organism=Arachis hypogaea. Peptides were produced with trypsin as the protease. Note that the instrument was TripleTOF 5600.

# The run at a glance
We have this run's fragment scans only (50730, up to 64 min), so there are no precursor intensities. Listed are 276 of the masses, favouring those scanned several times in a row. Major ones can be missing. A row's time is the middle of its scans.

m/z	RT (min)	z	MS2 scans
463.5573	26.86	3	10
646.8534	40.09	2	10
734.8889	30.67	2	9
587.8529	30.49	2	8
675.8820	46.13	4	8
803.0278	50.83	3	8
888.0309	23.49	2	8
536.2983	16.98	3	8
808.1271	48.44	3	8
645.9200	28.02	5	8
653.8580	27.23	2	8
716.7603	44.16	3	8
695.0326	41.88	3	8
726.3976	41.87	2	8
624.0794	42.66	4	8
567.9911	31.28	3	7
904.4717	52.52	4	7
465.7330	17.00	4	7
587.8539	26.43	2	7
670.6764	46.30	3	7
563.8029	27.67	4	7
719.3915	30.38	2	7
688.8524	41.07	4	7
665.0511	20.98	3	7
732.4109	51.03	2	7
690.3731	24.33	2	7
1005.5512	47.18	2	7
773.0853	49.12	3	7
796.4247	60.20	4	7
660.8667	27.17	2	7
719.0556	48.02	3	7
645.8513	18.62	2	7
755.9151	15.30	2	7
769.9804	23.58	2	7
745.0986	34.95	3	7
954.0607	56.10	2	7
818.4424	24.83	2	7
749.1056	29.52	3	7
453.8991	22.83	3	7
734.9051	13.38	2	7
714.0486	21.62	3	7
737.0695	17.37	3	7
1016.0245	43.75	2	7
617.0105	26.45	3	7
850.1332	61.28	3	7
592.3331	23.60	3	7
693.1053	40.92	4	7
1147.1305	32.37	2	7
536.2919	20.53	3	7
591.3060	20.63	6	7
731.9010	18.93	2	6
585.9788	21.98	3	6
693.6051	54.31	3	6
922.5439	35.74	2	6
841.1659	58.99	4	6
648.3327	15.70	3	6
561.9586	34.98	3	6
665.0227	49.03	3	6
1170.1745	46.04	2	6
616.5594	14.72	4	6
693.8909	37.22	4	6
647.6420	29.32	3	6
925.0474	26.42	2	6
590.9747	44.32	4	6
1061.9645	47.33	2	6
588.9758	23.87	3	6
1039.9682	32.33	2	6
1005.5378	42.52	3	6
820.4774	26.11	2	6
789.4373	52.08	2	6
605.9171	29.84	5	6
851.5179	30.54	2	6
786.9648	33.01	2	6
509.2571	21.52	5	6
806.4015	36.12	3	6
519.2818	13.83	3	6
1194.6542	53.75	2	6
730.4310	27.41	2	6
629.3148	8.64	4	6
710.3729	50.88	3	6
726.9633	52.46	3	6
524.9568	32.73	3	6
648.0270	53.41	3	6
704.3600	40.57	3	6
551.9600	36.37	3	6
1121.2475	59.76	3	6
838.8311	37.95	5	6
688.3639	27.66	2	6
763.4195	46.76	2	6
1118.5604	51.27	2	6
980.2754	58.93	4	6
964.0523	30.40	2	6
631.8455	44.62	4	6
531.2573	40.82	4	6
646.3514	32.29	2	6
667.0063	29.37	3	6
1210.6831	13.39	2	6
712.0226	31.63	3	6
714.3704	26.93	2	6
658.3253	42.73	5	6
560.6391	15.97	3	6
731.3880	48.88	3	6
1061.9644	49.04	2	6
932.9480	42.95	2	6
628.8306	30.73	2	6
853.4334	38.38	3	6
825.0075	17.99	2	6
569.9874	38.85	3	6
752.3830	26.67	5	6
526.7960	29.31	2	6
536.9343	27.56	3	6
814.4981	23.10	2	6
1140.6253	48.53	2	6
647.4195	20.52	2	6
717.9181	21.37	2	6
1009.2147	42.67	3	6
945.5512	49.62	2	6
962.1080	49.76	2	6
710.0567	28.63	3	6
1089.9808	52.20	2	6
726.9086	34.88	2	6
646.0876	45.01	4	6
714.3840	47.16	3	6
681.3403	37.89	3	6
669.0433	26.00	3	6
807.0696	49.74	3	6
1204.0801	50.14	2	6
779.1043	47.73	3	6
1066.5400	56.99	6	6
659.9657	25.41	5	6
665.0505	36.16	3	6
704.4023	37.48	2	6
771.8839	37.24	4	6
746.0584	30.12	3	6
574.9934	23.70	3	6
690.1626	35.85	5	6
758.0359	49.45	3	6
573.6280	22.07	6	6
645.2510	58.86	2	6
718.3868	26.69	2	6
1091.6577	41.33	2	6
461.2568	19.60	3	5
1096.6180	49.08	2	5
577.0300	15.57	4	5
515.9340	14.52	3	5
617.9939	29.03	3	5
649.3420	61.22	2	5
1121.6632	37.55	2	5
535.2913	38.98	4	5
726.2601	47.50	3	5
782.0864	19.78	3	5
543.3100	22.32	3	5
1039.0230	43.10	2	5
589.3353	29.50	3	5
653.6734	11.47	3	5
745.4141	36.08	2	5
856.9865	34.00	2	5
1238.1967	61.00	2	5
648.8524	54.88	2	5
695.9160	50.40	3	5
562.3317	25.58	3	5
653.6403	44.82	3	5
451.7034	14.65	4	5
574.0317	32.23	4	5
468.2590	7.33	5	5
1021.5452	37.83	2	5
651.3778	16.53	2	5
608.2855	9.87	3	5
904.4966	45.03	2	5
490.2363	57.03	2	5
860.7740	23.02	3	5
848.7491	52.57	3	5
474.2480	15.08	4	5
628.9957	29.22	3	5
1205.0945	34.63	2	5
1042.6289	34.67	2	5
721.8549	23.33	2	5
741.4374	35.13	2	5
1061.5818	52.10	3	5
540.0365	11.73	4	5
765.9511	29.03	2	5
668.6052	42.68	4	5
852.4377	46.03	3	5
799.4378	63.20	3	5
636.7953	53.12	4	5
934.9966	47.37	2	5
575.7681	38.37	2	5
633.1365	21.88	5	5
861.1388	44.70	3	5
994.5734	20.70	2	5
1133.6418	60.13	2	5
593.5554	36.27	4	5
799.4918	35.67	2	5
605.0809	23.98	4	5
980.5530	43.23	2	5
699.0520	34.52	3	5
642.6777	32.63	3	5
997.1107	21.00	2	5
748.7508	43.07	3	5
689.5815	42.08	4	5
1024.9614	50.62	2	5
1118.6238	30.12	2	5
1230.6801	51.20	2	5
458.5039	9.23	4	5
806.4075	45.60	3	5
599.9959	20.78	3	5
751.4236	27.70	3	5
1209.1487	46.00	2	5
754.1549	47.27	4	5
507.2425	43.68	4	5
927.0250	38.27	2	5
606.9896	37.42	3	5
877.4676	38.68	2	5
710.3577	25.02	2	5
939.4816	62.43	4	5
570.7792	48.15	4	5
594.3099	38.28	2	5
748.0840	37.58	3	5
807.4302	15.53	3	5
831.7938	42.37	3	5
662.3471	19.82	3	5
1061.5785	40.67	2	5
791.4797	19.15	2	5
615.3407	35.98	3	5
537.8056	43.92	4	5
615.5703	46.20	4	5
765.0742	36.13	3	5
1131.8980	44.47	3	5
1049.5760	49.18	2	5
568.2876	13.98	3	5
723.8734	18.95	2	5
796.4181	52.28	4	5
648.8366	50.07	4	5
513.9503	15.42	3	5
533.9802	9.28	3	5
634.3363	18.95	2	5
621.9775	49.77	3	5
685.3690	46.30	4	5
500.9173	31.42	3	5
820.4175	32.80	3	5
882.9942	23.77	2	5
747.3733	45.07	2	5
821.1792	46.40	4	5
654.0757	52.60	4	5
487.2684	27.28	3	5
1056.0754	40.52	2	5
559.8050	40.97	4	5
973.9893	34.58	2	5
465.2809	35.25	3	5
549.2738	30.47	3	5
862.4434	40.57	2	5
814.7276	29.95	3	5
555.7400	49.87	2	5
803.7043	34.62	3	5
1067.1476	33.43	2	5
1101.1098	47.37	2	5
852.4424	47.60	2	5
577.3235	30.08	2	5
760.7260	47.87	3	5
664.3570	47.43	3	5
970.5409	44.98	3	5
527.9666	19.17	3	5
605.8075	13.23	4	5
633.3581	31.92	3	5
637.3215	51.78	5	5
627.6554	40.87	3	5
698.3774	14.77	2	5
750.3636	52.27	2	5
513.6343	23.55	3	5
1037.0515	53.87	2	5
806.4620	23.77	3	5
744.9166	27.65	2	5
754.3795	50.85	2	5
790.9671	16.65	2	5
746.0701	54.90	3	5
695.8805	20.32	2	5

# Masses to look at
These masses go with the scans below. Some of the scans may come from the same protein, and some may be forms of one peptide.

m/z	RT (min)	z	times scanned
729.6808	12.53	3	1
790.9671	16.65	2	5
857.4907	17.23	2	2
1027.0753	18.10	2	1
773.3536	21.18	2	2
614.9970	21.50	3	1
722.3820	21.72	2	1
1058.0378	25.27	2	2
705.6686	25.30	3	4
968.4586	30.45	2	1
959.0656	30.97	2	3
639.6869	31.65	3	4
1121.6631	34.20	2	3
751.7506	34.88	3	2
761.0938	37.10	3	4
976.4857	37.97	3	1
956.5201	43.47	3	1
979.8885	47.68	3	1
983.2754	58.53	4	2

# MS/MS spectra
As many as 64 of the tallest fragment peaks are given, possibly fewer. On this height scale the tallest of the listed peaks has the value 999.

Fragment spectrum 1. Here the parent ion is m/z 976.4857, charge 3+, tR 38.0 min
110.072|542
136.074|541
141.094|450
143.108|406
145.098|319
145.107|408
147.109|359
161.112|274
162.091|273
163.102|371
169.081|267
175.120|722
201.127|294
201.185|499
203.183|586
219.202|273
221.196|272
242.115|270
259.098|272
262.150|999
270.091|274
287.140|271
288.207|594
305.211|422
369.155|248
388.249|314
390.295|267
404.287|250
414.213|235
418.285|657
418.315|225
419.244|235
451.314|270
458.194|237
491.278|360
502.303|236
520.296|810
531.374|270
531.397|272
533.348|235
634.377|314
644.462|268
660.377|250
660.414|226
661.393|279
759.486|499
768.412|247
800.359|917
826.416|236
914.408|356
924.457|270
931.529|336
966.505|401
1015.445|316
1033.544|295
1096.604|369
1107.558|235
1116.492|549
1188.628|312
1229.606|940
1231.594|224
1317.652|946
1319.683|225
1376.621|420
Explained peaks:
* 175.120 = y1 +R
* 262.150 = y2 +S
* 800.359 = y6
* 914.408 = y7 +N
* 1015.445 = y8 +T
* 1116.492 = y9 +T
* 1376.621 = y11 +FL
* 531.374 = b2 +(+304.21)-II
* 644.462 = b3 +I
* 759.486 = b4 +D
* 390.295 = a1
* 110.072 = H immonium
* 136.074 = Y immonium
* 305.211 = intact tag
Peptide: (+304.21)-IIIDSNNNPEHFLTTNPYYDSR 90%

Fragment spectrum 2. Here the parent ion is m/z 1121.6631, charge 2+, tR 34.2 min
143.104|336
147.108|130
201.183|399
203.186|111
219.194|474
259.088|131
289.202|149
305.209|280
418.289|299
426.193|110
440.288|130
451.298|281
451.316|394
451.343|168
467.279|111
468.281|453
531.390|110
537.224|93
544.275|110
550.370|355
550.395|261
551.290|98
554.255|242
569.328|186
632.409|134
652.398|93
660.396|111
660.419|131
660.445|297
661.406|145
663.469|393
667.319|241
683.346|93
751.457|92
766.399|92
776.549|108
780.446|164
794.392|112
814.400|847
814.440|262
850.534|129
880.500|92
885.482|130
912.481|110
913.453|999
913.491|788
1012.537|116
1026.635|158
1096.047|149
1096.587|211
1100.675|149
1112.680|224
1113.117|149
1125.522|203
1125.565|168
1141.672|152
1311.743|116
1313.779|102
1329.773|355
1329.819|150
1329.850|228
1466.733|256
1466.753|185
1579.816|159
Explained peaks:
* 451.316 = y1 +K(+304.21)
* 652.398 = y3 +SN
* 751.457 = y4 +V
* 850.534 = y5 +V
* 1100.675 = y7 +HI
* 418.289 = b1 +(+304.21)-L
* 531.390 = b2 +L
* 660.419 = b3 +E
* 1026.635 = b7
* 1141.672 = b8 +D
* 1112.680 = p-17(2+)
* 305.209 = intact tag
Peptide: (+304.21)-LLEPGLVDHIVVSNK(+304.21) picked at isotope +1 85%

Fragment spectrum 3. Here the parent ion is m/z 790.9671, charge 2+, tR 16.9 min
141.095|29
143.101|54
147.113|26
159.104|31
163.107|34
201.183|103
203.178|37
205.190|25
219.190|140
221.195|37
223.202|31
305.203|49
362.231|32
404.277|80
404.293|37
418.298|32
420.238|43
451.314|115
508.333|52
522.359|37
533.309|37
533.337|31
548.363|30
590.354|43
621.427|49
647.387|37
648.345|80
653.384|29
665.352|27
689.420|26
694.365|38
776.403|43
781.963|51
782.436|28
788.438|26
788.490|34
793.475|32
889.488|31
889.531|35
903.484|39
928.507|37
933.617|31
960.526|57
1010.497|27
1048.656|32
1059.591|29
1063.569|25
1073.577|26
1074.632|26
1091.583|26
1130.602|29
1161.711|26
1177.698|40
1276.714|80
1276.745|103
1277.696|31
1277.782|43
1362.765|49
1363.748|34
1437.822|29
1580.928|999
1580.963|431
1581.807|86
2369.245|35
Explained peaks:
* 451.314 = y1 +K(+304.21)
* 508.333 = y2 +G
* 621.427 = y3 +L
* 404.277 = b1 +(+304.21)-V
* 648.345 = b3 +ED
* 776.403 = b4 +Q
* 889.488 = b5 +I
* 960.526 = b6 +A
* 781.963 = p-18(2+)
* 1580.928 = p
Peptide: (+304.21)-VEDQIALGK(+304.21) 90%

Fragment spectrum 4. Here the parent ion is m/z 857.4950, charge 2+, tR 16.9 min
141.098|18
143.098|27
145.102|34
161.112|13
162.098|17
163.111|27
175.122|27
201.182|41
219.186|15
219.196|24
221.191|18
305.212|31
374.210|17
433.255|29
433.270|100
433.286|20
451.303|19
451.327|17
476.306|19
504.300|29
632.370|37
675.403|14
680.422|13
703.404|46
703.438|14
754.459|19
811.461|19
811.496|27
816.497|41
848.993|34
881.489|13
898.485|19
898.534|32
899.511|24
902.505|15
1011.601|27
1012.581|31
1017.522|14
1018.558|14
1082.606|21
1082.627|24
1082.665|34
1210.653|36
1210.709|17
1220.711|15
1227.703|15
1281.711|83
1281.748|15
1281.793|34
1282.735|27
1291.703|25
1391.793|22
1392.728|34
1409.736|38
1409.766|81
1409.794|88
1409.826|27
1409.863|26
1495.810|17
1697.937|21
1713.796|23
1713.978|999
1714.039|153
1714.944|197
Explained peaks:
* 175.122 = y1 +R
* 374.210 = y3 +QA
* 754.459 = y7
* 1011.601 = y10 +LSG
* 1082.627 = y11 +A
* 1210.709 = y12 +Q
* 1281.711 = y13 +A
* 433.270 = b1 +(+304.21)-Q
* 504.300 = b2 +A
* 632.370 = b3 +Q
* 703.404 = b4 +A
* 816.497 = b5 +L
* 1227.703 = b10
* 680.422 = y6-17
* 881.489 = y9-17
* 1210.653 = b10-17
* 476.306 = a2
* 848.993 = p-17(2+)
* 305.212 = intact tag
Peptide: (+304.21)-QAQALSGGPLIQAR 99%

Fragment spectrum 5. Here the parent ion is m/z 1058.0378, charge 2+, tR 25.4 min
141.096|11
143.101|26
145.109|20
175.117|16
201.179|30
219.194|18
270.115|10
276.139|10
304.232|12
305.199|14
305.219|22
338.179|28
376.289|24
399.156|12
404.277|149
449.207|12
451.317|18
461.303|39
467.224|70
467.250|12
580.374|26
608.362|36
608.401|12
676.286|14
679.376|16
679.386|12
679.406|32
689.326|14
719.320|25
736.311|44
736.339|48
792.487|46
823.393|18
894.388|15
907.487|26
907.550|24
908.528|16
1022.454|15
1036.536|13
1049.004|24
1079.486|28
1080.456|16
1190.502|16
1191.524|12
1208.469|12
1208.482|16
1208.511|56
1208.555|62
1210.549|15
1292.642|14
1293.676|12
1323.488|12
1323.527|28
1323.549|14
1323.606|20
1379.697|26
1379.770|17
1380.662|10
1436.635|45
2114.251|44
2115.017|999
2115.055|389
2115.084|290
Explained peaks:
* 175.117 = y1 +R
* 338.179 = y2 +Y
* 467.224 = y3 +E
* 736.339 = y6 +PGD
* 894.388 = y8 +AS
* 1022.454 = y9 +Q
* 1079.486 = y10 +G
* 1208.511 = y11 +E
* 1323.549 = y12 +D
* 1436.635 = y13 +L
* 404.277 = b1 +(+304.21)-V
* 461.303 = b2 +G
* 608.362 = b3 +F
* 679.406 = b4 +A
* 792.487 = b5 +L
* 1379.697 = b11
* 449.207 = y3-18
* 1190.502 = y11-18
* 376.289 = a1
* 580.374 = a3
* 1049.004 = p-18(2+)
* 2115.017 = p
Peptide: (+304.21)-VGFALDEGQASPGDEYR 99%

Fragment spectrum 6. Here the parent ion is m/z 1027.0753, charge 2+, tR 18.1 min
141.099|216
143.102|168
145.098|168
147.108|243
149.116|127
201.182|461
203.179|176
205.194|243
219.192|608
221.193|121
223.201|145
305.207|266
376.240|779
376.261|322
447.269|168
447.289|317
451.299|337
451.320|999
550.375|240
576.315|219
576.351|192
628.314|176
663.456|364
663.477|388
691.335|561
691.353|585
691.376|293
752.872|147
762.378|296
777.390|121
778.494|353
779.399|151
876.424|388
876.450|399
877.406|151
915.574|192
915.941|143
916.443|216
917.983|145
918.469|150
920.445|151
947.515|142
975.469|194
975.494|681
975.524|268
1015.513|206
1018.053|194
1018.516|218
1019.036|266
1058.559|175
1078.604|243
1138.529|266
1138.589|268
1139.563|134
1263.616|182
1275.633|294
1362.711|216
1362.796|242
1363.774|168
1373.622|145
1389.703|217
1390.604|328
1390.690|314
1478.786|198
Explained peaks:
* 451.320 = y1 +K(+304.21)
* 663.477 = y3 +LV
* 778.494 = y4 +D
* 915.574 = y5 +H
* 1078.604 = y6 +Y
* 447.289 = b2 +(+304.21)-AA
* 691.353 = b4 +ED
* 876.424 = b6 +AN
* 975.494 = b7 +V
* 1138.589 = b8 +Y
* 1275.633 = b9 +H
* 1373.622 = b10-17
* 947.515 = a7
* 1018.053 = p-18(2+)
Peptide: (+304.21)-AAEDANVYHDLVK(+304.21) 99%

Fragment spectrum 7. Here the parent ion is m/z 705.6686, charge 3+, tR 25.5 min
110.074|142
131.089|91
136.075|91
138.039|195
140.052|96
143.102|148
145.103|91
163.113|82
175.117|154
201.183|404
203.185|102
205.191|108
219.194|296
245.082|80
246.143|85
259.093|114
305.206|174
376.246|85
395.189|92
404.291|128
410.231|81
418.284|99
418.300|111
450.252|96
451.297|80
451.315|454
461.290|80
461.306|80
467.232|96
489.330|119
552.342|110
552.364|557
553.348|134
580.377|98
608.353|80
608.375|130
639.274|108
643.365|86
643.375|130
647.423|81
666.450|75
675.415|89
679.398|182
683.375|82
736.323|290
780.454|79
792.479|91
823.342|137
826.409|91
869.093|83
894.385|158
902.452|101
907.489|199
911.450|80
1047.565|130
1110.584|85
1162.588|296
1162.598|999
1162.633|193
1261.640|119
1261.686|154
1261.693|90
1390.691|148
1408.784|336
Same neutral mass as scan 5, in a different charge state and at about the same time. Recurring here: scan 5's b2, b3, b4, b5, y1, y3, y6 and y8.
Explained peaks:
* 175.117 = y1 +R
* 467.232 = y3 +EY
* 639.274 = y5 +GD
* 736.323 = y6 +P
* 823.342 = y7 +S
* 894.385 = y8 +A
* 461.306 = b2 +(+304.21)-VG
* 608.375 = b3 +F
* 679.398 = b4 +A
* 792.479 = b5 +L
* 580.377 = a3
* 136.075 = Y immonium
Peptide: (+304.21)-VGFALDEGQASPGDEYR 99%

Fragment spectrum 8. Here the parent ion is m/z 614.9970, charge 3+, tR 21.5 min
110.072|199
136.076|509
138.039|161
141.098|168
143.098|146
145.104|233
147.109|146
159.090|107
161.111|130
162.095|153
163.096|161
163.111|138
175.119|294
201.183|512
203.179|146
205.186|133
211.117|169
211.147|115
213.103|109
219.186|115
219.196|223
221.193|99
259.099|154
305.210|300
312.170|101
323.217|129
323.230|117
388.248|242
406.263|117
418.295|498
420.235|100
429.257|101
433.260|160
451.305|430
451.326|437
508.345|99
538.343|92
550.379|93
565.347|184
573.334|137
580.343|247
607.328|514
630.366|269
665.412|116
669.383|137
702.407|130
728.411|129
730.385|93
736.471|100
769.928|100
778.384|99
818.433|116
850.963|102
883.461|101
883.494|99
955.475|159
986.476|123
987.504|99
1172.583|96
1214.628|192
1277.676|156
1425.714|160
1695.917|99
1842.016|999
Explained peaks:
* 175.119 = y1 +R
* 607.328 = y10(2+)
* 1425.714 = y12 +PD
* 418.295 = b1 +(+304.21)-L
* 630.366 = b3 +PD
* 429.257 = b5(2+) +AR
* 305.210 = intact tag
Peptide: (+304.21)-LPDARPLINVC(+57.02)DR 90%

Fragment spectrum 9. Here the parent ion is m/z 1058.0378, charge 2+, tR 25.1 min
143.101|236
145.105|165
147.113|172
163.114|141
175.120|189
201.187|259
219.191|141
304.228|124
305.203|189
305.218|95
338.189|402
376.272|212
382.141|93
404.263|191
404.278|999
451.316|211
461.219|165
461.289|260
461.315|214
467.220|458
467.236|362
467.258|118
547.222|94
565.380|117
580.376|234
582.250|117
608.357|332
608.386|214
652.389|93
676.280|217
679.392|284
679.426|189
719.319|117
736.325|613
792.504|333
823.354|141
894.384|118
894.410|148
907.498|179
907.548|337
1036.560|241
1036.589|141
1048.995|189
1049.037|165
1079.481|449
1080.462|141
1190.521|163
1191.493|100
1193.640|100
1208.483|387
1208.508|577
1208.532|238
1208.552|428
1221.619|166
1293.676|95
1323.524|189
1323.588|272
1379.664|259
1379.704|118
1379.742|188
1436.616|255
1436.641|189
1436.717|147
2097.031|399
The same precursor as scan 5 and at about the same time. Recurring here: scan 5's y1, y3, y6, y8, y10, y11, y12 and y13.
Explained peaks:
* 175.120 = y1 +R
* 467.220 = y3 +EY
* 582.250 = y4 +D
* 736.325 = y6 +PG
* 823.354 = y7 +S
* 894.384 = y8 +A
* 1079.481 = y10 +GQ
* 1208.508 = y11 +E
* 1323.524 = y12 +D
* 1436.641 = y13 +L
* 404.278 = b1 +(+304.21)-V
* 792.504 = b5
* 1036.560 = b7 +DE
* 1221.619 = b9 +GQ
* 1379.704 = b11 +AS
* 1190.521 = y11-18
* 1191.493 = y11-17
* 580.376 = a3
* 1193.640 = a9
* 1048.995 = p-18(2+)
Peptide: (+304.21)-VGFALDEGQASPGDEYR 99%

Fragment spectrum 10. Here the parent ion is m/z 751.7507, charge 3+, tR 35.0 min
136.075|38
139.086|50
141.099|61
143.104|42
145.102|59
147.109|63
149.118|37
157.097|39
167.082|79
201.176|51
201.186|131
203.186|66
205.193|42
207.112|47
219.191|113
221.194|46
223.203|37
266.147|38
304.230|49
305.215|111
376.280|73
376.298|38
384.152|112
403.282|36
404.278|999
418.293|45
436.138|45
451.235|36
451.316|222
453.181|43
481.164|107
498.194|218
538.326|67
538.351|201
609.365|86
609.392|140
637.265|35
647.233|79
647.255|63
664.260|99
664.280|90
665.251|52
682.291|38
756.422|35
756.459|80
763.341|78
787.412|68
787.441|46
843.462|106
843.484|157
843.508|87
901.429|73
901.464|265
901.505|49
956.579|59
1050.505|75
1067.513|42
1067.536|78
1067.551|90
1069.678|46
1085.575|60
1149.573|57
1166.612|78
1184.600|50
Explained peaks:
* 451.316 = y1 +K(+304.21)
* 538.351 = y2 +S
* 609.392 = y3 +A
* 756.459 = y4 +F
* 843.484 = y5 +S
* 956.579 = y6 +I
* 404.278 = b1 +(+304.21)-V
* 787.412 = b5
* 901.464 = b6 +N
* 1184.600 = b9 +PSV
* 1067.536 = b8-18
* 1166.612 = b9-18
* 376.280 = a1
* 384.152 = internal PGND
* 498.194 = internal PGNDN
Peptide: (+304.21)-VPGNDNPSVLISFASK(+304.21) 99%

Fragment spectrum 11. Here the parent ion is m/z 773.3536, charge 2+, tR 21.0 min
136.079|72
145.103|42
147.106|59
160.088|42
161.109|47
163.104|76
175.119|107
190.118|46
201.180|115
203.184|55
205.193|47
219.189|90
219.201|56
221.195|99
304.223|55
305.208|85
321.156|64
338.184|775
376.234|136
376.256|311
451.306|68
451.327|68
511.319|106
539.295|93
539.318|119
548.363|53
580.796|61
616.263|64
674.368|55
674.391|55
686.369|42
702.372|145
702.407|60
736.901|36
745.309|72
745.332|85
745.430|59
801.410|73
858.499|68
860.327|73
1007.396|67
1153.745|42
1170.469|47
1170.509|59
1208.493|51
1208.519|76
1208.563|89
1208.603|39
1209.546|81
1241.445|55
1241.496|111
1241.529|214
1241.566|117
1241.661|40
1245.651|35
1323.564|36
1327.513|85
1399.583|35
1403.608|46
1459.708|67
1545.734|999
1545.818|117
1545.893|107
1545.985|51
Explained peaks:
* 175.119 = y1 +R
* 338.184 = y2 +Y
* 616.263 = y4 +YD
* 745.309 = y5 +E
* 860.327 = y6 +D
* 1007.396 = y7 +F
* 1170.469 = y8 +Y
* 376.256 = b1 +(+304.21)-A
* 539.318 = b2 +Y
* 686.369 = b3 +F
* 801.410 = b4 +D
* 1208.563 = b7 +EYD
* 321.156 = y2-17
* 511.319 = a2
Peptide: (+304.21)-AYFDEYDYR 99%

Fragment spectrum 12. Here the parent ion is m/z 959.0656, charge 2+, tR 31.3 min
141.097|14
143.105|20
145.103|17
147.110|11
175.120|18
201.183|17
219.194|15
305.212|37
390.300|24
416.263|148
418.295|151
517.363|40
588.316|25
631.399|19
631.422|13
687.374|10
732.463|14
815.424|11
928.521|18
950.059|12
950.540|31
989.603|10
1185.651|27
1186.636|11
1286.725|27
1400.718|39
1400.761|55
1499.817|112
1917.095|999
Explained peaks:
* 175.120 = y1 +R
* 416.263 = y4 +GIA
* 588.316 = y6 +GD
* 687.374 = y7 +V
* 815.424 = y8 +Q
* 928.521 = y9 +L
* 1185.651 = y12 +GTV
* 1286.725 = y13 +T
* 1400.761 = y14 +N
* 1499.817 = y15 +V
* 418.295 = b1 +(+304.21)-I
* 517.363 = b2 +V
* 631.399 = b3 +N
* 732.463 = b4 +T
* 989.603 = b7 +GTV
* 390.300 = a1
* 950.059 = p-18(2+)
* 950.540 = p-17(2+)
* 1917.095 = p
* 305.212 = intact tag
Peptide: (+304.21)-IVNTGTVLQVGDGIAR 99%

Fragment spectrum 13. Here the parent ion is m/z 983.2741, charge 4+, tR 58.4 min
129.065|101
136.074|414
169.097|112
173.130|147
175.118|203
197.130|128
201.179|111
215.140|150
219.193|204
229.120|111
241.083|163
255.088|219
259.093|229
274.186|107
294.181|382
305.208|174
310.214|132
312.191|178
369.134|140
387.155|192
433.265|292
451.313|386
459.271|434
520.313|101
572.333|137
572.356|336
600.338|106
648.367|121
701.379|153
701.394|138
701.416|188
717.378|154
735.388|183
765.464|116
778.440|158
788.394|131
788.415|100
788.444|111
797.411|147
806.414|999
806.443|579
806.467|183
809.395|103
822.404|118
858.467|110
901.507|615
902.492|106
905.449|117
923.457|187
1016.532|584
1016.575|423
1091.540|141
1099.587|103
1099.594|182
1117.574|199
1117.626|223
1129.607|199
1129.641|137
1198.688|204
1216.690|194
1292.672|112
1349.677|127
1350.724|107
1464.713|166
Explained peaks:
* 175.118 = y1 +R
* 274.186 = y2 +V
* 459.271 = y4 +GQ
* 572.356 = y5 +I
* 701.394 = y6 +E
* 901.507 = y8 +SL
* 1016.532 = y9 +D
* 1129.607 = y10 +L
* 1292.672 = y11 +Y
* 1464.713 = y13 +N(+0.98)G
* 433.265 = b1 +(+304.21)-Q
* 520.313 = b2 +S
* 648.367 = b3 +Q
* 735.388 = b4 +S
* 806.443 = b5 +A
* 1016.575 = b7 +PL
* 1117.626 = b8 +T
* 1216.690 = b9 +V
* 717.378 = b4-18
* 788.415 = b5-18
* 1099.594 = b8-18
* 1198.688 = b9-18
* 778.440 = a5
* 169.097 = internal AP
* 197.130 = internal LT-18
* 215.140 = internal LT
* 229.120 = internal VE
* 241.083 = internal EE-18
* 259.093 = internal EE
* 294.181 = internal PLT-18
* 312.191 = internal PLT
* 136.074 = Y immonium
Peptide: (+304.21)-QSQSAPLTVEEQIITIYTGTN(+0.98)GYLDSLEIGQVR picked at isotope +1 55%; or (+304.21)-QSQSAPLTVEEQIITIYTGTNGYLDSLEIGQVR picked at isotope +2 35%
Either deamidation, or the instrument picked a heavier isotope.

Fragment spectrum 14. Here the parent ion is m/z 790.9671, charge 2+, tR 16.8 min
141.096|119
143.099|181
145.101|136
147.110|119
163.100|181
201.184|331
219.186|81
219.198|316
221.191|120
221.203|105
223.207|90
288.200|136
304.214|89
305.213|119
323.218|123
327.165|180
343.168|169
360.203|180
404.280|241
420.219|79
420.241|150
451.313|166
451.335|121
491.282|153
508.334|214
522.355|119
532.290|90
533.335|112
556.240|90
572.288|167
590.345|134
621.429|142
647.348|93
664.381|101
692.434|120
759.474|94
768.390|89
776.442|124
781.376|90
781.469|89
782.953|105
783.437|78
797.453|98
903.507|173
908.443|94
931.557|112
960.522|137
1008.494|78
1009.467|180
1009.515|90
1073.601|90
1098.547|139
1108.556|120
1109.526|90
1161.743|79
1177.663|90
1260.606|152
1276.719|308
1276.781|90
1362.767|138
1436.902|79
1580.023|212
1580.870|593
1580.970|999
Same precursor as scan 3 and at about the same time. Shared peaks include that scan's b1, b6, y1, y2 and y3.
Explained peaks:
* 451.313 = y1 +K(+304.21)
* 508.334 = y2 +G
* 621.429 = y3 +L
* 1177.663 = y8
* 404.280 = b1 +(+304.21)-V
* 960.522 = b6
* 1073.601 = b7 +L
Peptide: (+304.21)-VEDQIALGK(+304.21) 90%

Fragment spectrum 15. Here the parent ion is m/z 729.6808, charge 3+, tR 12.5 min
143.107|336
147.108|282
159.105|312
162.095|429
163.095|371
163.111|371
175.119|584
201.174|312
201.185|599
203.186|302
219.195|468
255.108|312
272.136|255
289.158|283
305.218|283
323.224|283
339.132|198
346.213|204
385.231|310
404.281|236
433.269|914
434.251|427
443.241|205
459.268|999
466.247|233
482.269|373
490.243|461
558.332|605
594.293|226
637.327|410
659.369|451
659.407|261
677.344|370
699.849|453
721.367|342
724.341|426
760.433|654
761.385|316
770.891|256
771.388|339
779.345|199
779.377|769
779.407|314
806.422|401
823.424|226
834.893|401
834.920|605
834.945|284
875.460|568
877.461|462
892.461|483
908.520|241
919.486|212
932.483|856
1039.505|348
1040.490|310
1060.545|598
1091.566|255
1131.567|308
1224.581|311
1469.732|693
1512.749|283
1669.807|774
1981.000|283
Explained peaks:
* 175.119 = y1 +R
* 289.158 = y2 +N
* 490.243 = y4 +SN
* 724.341 = y6 +SF
* 1224.581 = y11
* 434.251 = b1 +(+304.21)-E
* 779.377 = b5
* 892.461 = b6 +L
* 272.136 = y2-17
* 761.385 = b5-18
* 1131.567 = b9-17
Peptide: (+304.21)-EGSSNLAGQSEVSFSNNR 90%

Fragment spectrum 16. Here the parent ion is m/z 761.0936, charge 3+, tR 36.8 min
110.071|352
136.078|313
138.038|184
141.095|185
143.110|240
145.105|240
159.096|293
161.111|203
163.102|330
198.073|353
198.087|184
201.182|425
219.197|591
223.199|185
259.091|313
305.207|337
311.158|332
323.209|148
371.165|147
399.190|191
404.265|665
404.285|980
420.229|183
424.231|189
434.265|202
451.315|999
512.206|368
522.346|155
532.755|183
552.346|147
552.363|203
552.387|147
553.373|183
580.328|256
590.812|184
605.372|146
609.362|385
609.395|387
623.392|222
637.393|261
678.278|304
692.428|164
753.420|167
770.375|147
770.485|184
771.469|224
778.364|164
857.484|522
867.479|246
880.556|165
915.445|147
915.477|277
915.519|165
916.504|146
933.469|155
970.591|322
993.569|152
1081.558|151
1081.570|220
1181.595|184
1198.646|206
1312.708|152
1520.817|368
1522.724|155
Explained peaks:
* 451.315 = y1 +K(+304.21)
* 552.363 = y2 +T
* 623.392 = y3 +A
* 770.485 = y4 +F
* 970.591 = y6 +IS
* 404.285 = b1 +(+304.21)-V
* 915.477 = b6
* 1198.646 = b9 +PSV
* 1081.558 = b8-18
* 1181.595 = b9-17
* 512.206 = internal PGNEN
Peptide: (+304.21)-VPGNENPSVLISFATK(+304.21) 99%

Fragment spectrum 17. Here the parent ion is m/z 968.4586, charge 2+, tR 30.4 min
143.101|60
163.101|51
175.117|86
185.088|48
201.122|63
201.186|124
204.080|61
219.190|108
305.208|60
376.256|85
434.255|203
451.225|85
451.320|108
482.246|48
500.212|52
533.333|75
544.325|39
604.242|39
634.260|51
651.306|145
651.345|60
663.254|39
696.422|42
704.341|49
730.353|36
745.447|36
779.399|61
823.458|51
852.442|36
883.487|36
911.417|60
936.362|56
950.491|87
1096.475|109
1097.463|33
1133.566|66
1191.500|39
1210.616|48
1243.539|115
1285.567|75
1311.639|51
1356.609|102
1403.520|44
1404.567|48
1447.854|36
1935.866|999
Explained peaks:
* 175.117 = y1 +R
* 451.225 = y3 +EF
* 651.306 = y5 +AE
* 1096.475 = y9
* 1243.539 = y10 +F
* 434.255 = b1 +(+304.21)-E
* 533.333 = b2 +V
* 1285.567 = b8
* 1356.609 = b9 +A
* 1935.866 = p
Peptide: (+304.21)-EVC(+57.02)FAC(+57.02)VDAEEFR 99%

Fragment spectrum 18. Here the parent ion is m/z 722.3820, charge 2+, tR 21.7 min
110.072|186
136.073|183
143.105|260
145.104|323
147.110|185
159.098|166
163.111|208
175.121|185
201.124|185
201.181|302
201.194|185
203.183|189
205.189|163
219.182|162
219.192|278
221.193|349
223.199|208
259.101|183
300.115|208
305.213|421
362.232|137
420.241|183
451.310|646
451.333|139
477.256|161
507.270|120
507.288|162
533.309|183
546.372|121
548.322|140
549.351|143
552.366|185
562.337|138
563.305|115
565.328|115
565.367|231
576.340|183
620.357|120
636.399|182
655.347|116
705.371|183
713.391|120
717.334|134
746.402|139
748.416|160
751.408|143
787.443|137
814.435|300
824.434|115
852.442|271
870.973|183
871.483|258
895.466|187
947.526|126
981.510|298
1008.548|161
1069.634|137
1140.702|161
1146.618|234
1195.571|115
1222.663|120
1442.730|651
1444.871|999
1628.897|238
Explained peaks:
* 175.121 = y1 +R
* 824.434 = y7
* 507.270 = b5
* 620.357 = b6 +I
* 895.466 = b9 +STS
* 1008.548 = b10 +L
* 713.391 = p-18(2+)
* 110.072 = H immonium
Peptide: VHNVGISTSLNFR 35%

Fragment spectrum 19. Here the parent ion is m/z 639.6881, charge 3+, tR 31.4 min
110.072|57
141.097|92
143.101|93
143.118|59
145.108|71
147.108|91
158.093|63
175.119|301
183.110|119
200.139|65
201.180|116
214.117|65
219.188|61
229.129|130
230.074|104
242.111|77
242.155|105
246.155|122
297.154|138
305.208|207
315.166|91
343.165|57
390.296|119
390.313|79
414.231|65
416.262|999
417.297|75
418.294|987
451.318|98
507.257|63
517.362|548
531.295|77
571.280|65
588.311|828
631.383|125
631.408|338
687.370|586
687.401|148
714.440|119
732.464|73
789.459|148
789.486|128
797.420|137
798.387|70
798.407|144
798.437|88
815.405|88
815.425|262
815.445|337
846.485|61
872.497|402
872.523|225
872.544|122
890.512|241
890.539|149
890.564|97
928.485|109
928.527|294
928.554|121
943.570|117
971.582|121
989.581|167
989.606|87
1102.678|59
The same neutral mass as scan 12, in a different charge state and at about the same time. Recurring here: scan 12's b3, b4, b7, y1, y4, y6, y7 and y9.
Explained peaks:
* 175.119 = y1 +R
* 246.155 = y2 +A
* 416.262 = y4 +GI
* 531.295 = y5 +D
* 588.311 = y6 +G
* 687.370 = y7 +V
* 815.445 = y8 +Q
* 928.527 = y9 +L
* 418.294 = b1 +(+304.21)-I
* 517.362 = b2 +V
* 631.408 = b3 +N
* 732.464 = b4 +T
* 789.486 = b5 +G
* 890.512 = b6 +T
* 989.581 = b7 +V
* 1102.678 = b8 +L
* 158.093 = y1-17
* 229.129 = y2-17
* 571.280 = y6-17
* 797.420 = y8-18
* 798.407 = y8-17
* 714.440 = b4-18
* 872.523 = b6-18
* 971.582 = b7-18
* 390.296 = a1
* 214.117 = internal VN
* 297.154 = internal VNT-18
* 315.166 = internal VNT
Peptide: (+304.21)-IVNTGTVLQVGDGIAR 99%

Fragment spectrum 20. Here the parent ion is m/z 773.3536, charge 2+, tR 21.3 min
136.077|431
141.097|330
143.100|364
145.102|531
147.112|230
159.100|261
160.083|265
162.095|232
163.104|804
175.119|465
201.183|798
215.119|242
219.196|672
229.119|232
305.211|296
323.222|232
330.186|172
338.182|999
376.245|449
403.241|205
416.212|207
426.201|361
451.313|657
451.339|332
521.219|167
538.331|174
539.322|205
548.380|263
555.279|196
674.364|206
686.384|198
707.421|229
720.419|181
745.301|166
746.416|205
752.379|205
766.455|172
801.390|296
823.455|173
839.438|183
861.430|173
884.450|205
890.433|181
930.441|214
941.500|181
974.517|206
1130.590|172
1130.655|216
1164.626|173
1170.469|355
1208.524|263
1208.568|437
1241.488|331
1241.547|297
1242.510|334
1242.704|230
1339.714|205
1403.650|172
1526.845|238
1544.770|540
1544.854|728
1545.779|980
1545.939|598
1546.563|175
Same precursor as scan 11 and at about the same time. Recurring here: that scan's b2, b3, y1, y2, y5 and y8.
Explained peaks:
* 175.119 = y1 +R
* 338.182 = y2 +Y
* 745.301 = y5 +EYD
* 1170.469 = y8 +YFD
* 376.245 = b1 +(+304.21)-A
* 539.322 = b2 +Y
* 686.384 = b3 +F
* 930.441 = b5 +DE
* 1208.524 = b7 +YD
* 136.077 = Y immonium
* 305.211 = intact tag
Peptide: (+304.21)-AYFDEYDYR 99%

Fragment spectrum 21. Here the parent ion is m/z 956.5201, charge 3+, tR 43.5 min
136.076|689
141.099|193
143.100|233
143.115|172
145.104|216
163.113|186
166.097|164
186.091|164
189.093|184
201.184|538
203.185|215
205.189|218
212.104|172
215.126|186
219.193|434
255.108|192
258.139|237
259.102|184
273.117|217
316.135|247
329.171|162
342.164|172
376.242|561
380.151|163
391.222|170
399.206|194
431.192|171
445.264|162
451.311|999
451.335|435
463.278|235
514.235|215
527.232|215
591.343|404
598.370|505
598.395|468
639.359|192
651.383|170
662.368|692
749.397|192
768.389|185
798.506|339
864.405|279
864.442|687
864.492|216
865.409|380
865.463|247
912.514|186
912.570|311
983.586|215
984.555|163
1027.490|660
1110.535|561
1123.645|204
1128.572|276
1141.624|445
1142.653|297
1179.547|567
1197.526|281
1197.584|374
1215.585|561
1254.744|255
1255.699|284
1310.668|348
Explained peaks:
* 451.311 = y1 +K(+304.21)
* 598.395 = y2 +F
* 798.506 = y4 +SI
* 983.586 = y6 +AN
* 1254.744 = y9 +LGT
* 463.278 = b2 +(+304.21)-AS
* 591.343 = b3 +Q
* 662.368 = b4 +A
* 749.397 = b5 +S
* 864.442 = b6 +D
* 1027.490 = b7 +Y
* 1215.585 = b9 +TS
* 1123.645 = y8-18
* 445.264 = b2-18
* 1110.535 = b8-18
* 1197.584 = b9-18
* 1310.668 = b10-18
* 136.076 = Y immonium
Peptide: (+304.21)-ASQASDYTSINGILGTANSIFK(+304.21) picked at isotope +1 50%; or (+304.21)-ASQASDYTSIN(+0.98)GILGTANSIFK(+304.21) 45%
Either deamidation, or the instrument picked a heavier isotope.

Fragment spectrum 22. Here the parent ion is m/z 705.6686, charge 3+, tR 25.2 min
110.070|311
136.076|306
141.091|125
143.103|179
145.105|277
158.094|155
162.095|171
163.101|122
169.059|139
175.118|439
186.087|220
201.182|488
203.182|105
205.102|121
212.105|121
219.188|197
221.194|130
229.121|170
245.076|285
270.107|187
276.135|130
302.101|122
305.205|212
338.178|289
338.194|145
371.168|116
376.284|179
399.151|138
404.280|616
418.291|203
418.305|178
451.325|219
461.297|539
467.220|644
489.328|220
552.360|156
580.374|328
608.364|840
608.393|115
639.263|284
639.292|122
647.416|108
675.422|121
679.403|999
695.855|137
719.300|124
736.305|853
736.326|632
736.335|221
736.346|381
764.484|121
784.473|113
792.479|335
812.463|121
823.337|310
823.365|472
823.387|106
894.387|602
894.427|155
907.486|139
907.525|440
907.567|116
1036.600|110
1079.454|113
Same precursor as scan 7 and at about the same time. Recurring here: scan 7's b3, b4, b5, y1, y3, y5, y6 and y8.
Explained peaks:
* 175.118 = y1 +R
* 338.178 = y2 +Y
* 467.220 = y3 +E
* 639.263 = y5 +GD
* 736.326 = y6 +P
* 823.365 = y7 +S
* 894.387 = y8 +A
* 1079.454 = y10 +GQ
* 404.280 = b1 +(+304.21)-V
* 461.297 = b2 +G
* 608.364 = b3 +F
* 679.403 = b4 +A
* 792.479 = b5 +L
* 907.525 = b6 +D
* 158.094 = y1-17
* 719.300 = y6-17
* 376.284 = a1
* 580.374 = a3
* 186.087 = internal GQ
* 245.076 = internal DE
* 270.107 = internal PGD
* 136.076 = Y immonium
Peptide: (+304.21)-VGFALDEGQASPGDEYR 99%

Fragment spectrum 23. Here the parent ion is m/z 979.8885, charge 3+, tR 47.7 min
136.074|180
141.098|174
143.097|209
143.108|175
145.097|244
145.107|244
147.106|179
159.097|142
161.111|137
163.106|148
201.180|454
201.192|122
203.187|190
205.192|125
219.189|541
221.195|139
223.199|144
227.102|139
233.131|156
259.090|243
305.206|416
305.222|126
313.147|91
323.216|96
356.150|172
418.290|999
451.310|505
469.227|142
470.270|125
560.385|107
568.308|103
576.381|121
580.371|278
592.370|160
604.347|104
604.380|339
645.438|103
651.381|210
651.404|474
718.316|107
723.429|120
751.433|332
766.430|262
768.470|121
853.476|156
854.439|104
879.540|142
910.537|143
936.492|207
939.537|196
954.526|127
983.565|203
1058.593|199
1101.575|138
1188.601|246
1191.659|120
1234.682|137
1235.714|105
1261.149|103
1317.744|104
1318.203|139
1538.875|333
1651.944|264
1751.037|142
Explained peaks:
* 451.310 = y1 +K(+304.21)
* 580.371 = y2 +E
* 651.404 = y3 +A
* 418.290 = b1 +(+304.21)-L
* 604.380 = b2 +W
* 751.433 = b3 +F
* 592.370 = b4(2+) +K(+304.21)
* 1538.875 = b7 +PEE
* 1651.944 = b8 +L
* 1751.037 = b9 +V
* 936.492 = y6-17
* 910.537 = b10-18(2+)
* 576.381 = a2
* 469.227 = internal PEEL
Peptide: (+304.21)-LWFK(+304.21)PEELVSFTSNAEK(+304.21) 99%

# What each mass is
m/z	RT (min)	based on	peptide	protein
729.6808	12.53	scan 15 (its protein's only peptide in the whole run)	(+304.21)-EGSSNLAGQSEVSFSNNR	TOG domain-containing protein (A0A445ALY6) (rests on one peptide)
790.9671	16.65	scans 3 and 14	(+304.21)-VEDQIALGK(+304.21)	AIG1-type G domain-containing protein (A0A444ZX02)
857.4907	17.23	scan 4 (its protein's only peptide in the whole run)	(+304.21)-QAQALSGGPLIQAR	SAM domain-containing protein (A0A444X4N2) (rests on one peptide)
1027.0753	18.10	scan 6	(+304.21)-AAEDANVYHDLVK(+304.21)	Clathrin heavy chain (A0A445C5B9)
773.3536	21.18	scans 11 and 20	(+304.21)-AYFDEYDYR	AIG1-type G domain-containing protein (A0A444ZX02)
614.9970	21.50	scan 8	(+304.21)-LPDARPLINVC(+57.02)DR	Clathrin heavy chain (A0A445C5B9)
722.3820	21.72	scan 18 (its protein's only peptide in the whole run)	VHNVGISTSLNFR (only a guess)	Monocopper oxidase-like protein (A0A445CYA9), if the peptide is right (rests on one peptide)
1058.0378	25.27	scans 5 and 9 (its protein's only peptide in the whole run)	(+304.21)-VGFALDEGQASPGDEYR	N-acyl-aliphatic-L-amino acid amidohydrolase (A0A444X3R1) (rests on one peptide)
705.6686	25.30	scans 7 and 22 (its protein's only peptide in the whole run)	(+304.21)-VGFALDEGQASPGDEYR	N-acyl-aliphatic-L-amino acid amidohydrolase (A0A444X3R1) (rests on one peptide)
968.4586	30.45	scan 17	(+304.21)-EVC(+57.02)FAC(+57.02)VDAEEFR	Clathrin heavy chain (A0A445C5B9)
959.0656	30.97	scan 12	(+304.21)-IVNTGTVLQVGDGIAR	atpA
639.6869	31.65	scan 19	(+304.21)-IVNTGTVLQVGDGIAR	atpA
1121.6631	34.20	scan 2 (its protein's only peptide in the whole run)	(+304.21)-LLEPGLVDHIVVSNK(+304.21) picked at isotope +1	AAA+ ATPase domain-containing protein (A0A445E465) (rests on one peptide)
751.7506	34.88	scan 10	(+304.21)-VPGNDNPSVLISFASK(+304.21)	Clathrin heavy chain (A0A445C5B9)
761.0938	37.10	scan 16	(+304.21)-VPGNENPSVLISFATK(+304.21)	a variant or close relative of Clathrin heavy chain (A0A445C5B9)
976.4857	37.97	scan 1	(+304.21)-IIIDSNNNPEHFLTTNPYYDSR	Clathrin heavy chain (A0A445C5B9)
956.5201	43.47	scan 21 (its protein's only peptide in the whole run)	(+304.21)-ASQASDYTSINGILGTANSIFK(+304.21) picked at isotope +1 (uncertain)	Importin N-terminal domain-containing protein (A0A445CPG8) (rests on one peptide)
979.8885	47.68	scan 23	(+304.21)-LWFK(+304.21)PEELVSFTSNAEK(+304.21)	Nucleoside diphosphate kinase (A0A445D6G7)
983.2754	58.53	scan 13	(+304.21)-QSQSAPLTVEEQIITIYTGTN(+0.98)GYLDSLEIGQVR picked at isotope +1 (uncertain)	atpA

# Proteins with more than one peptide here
- Scans 1, 6, 8, 10, 16 and 17: 6 peptides of Clathrin heavy chain (Ahy_A07g031850, A0A445C5B9) or of its close relatives.
- Scans 3, 11, 14 and 20: 2 peptides of AIG1-type G domain-containing protein (Ahy_B03g063372, A0A444ZX02). These scans cover residues 887-895 and 1088-1096 of its 1219 residues.
- Scans 12, 13 and 19: 2 peptides of ATP synthase subunit alpha, chloroplastic (atpA, A0A191UJ70). These scans cover residues 26-41 and 423-455 of its 510 residues.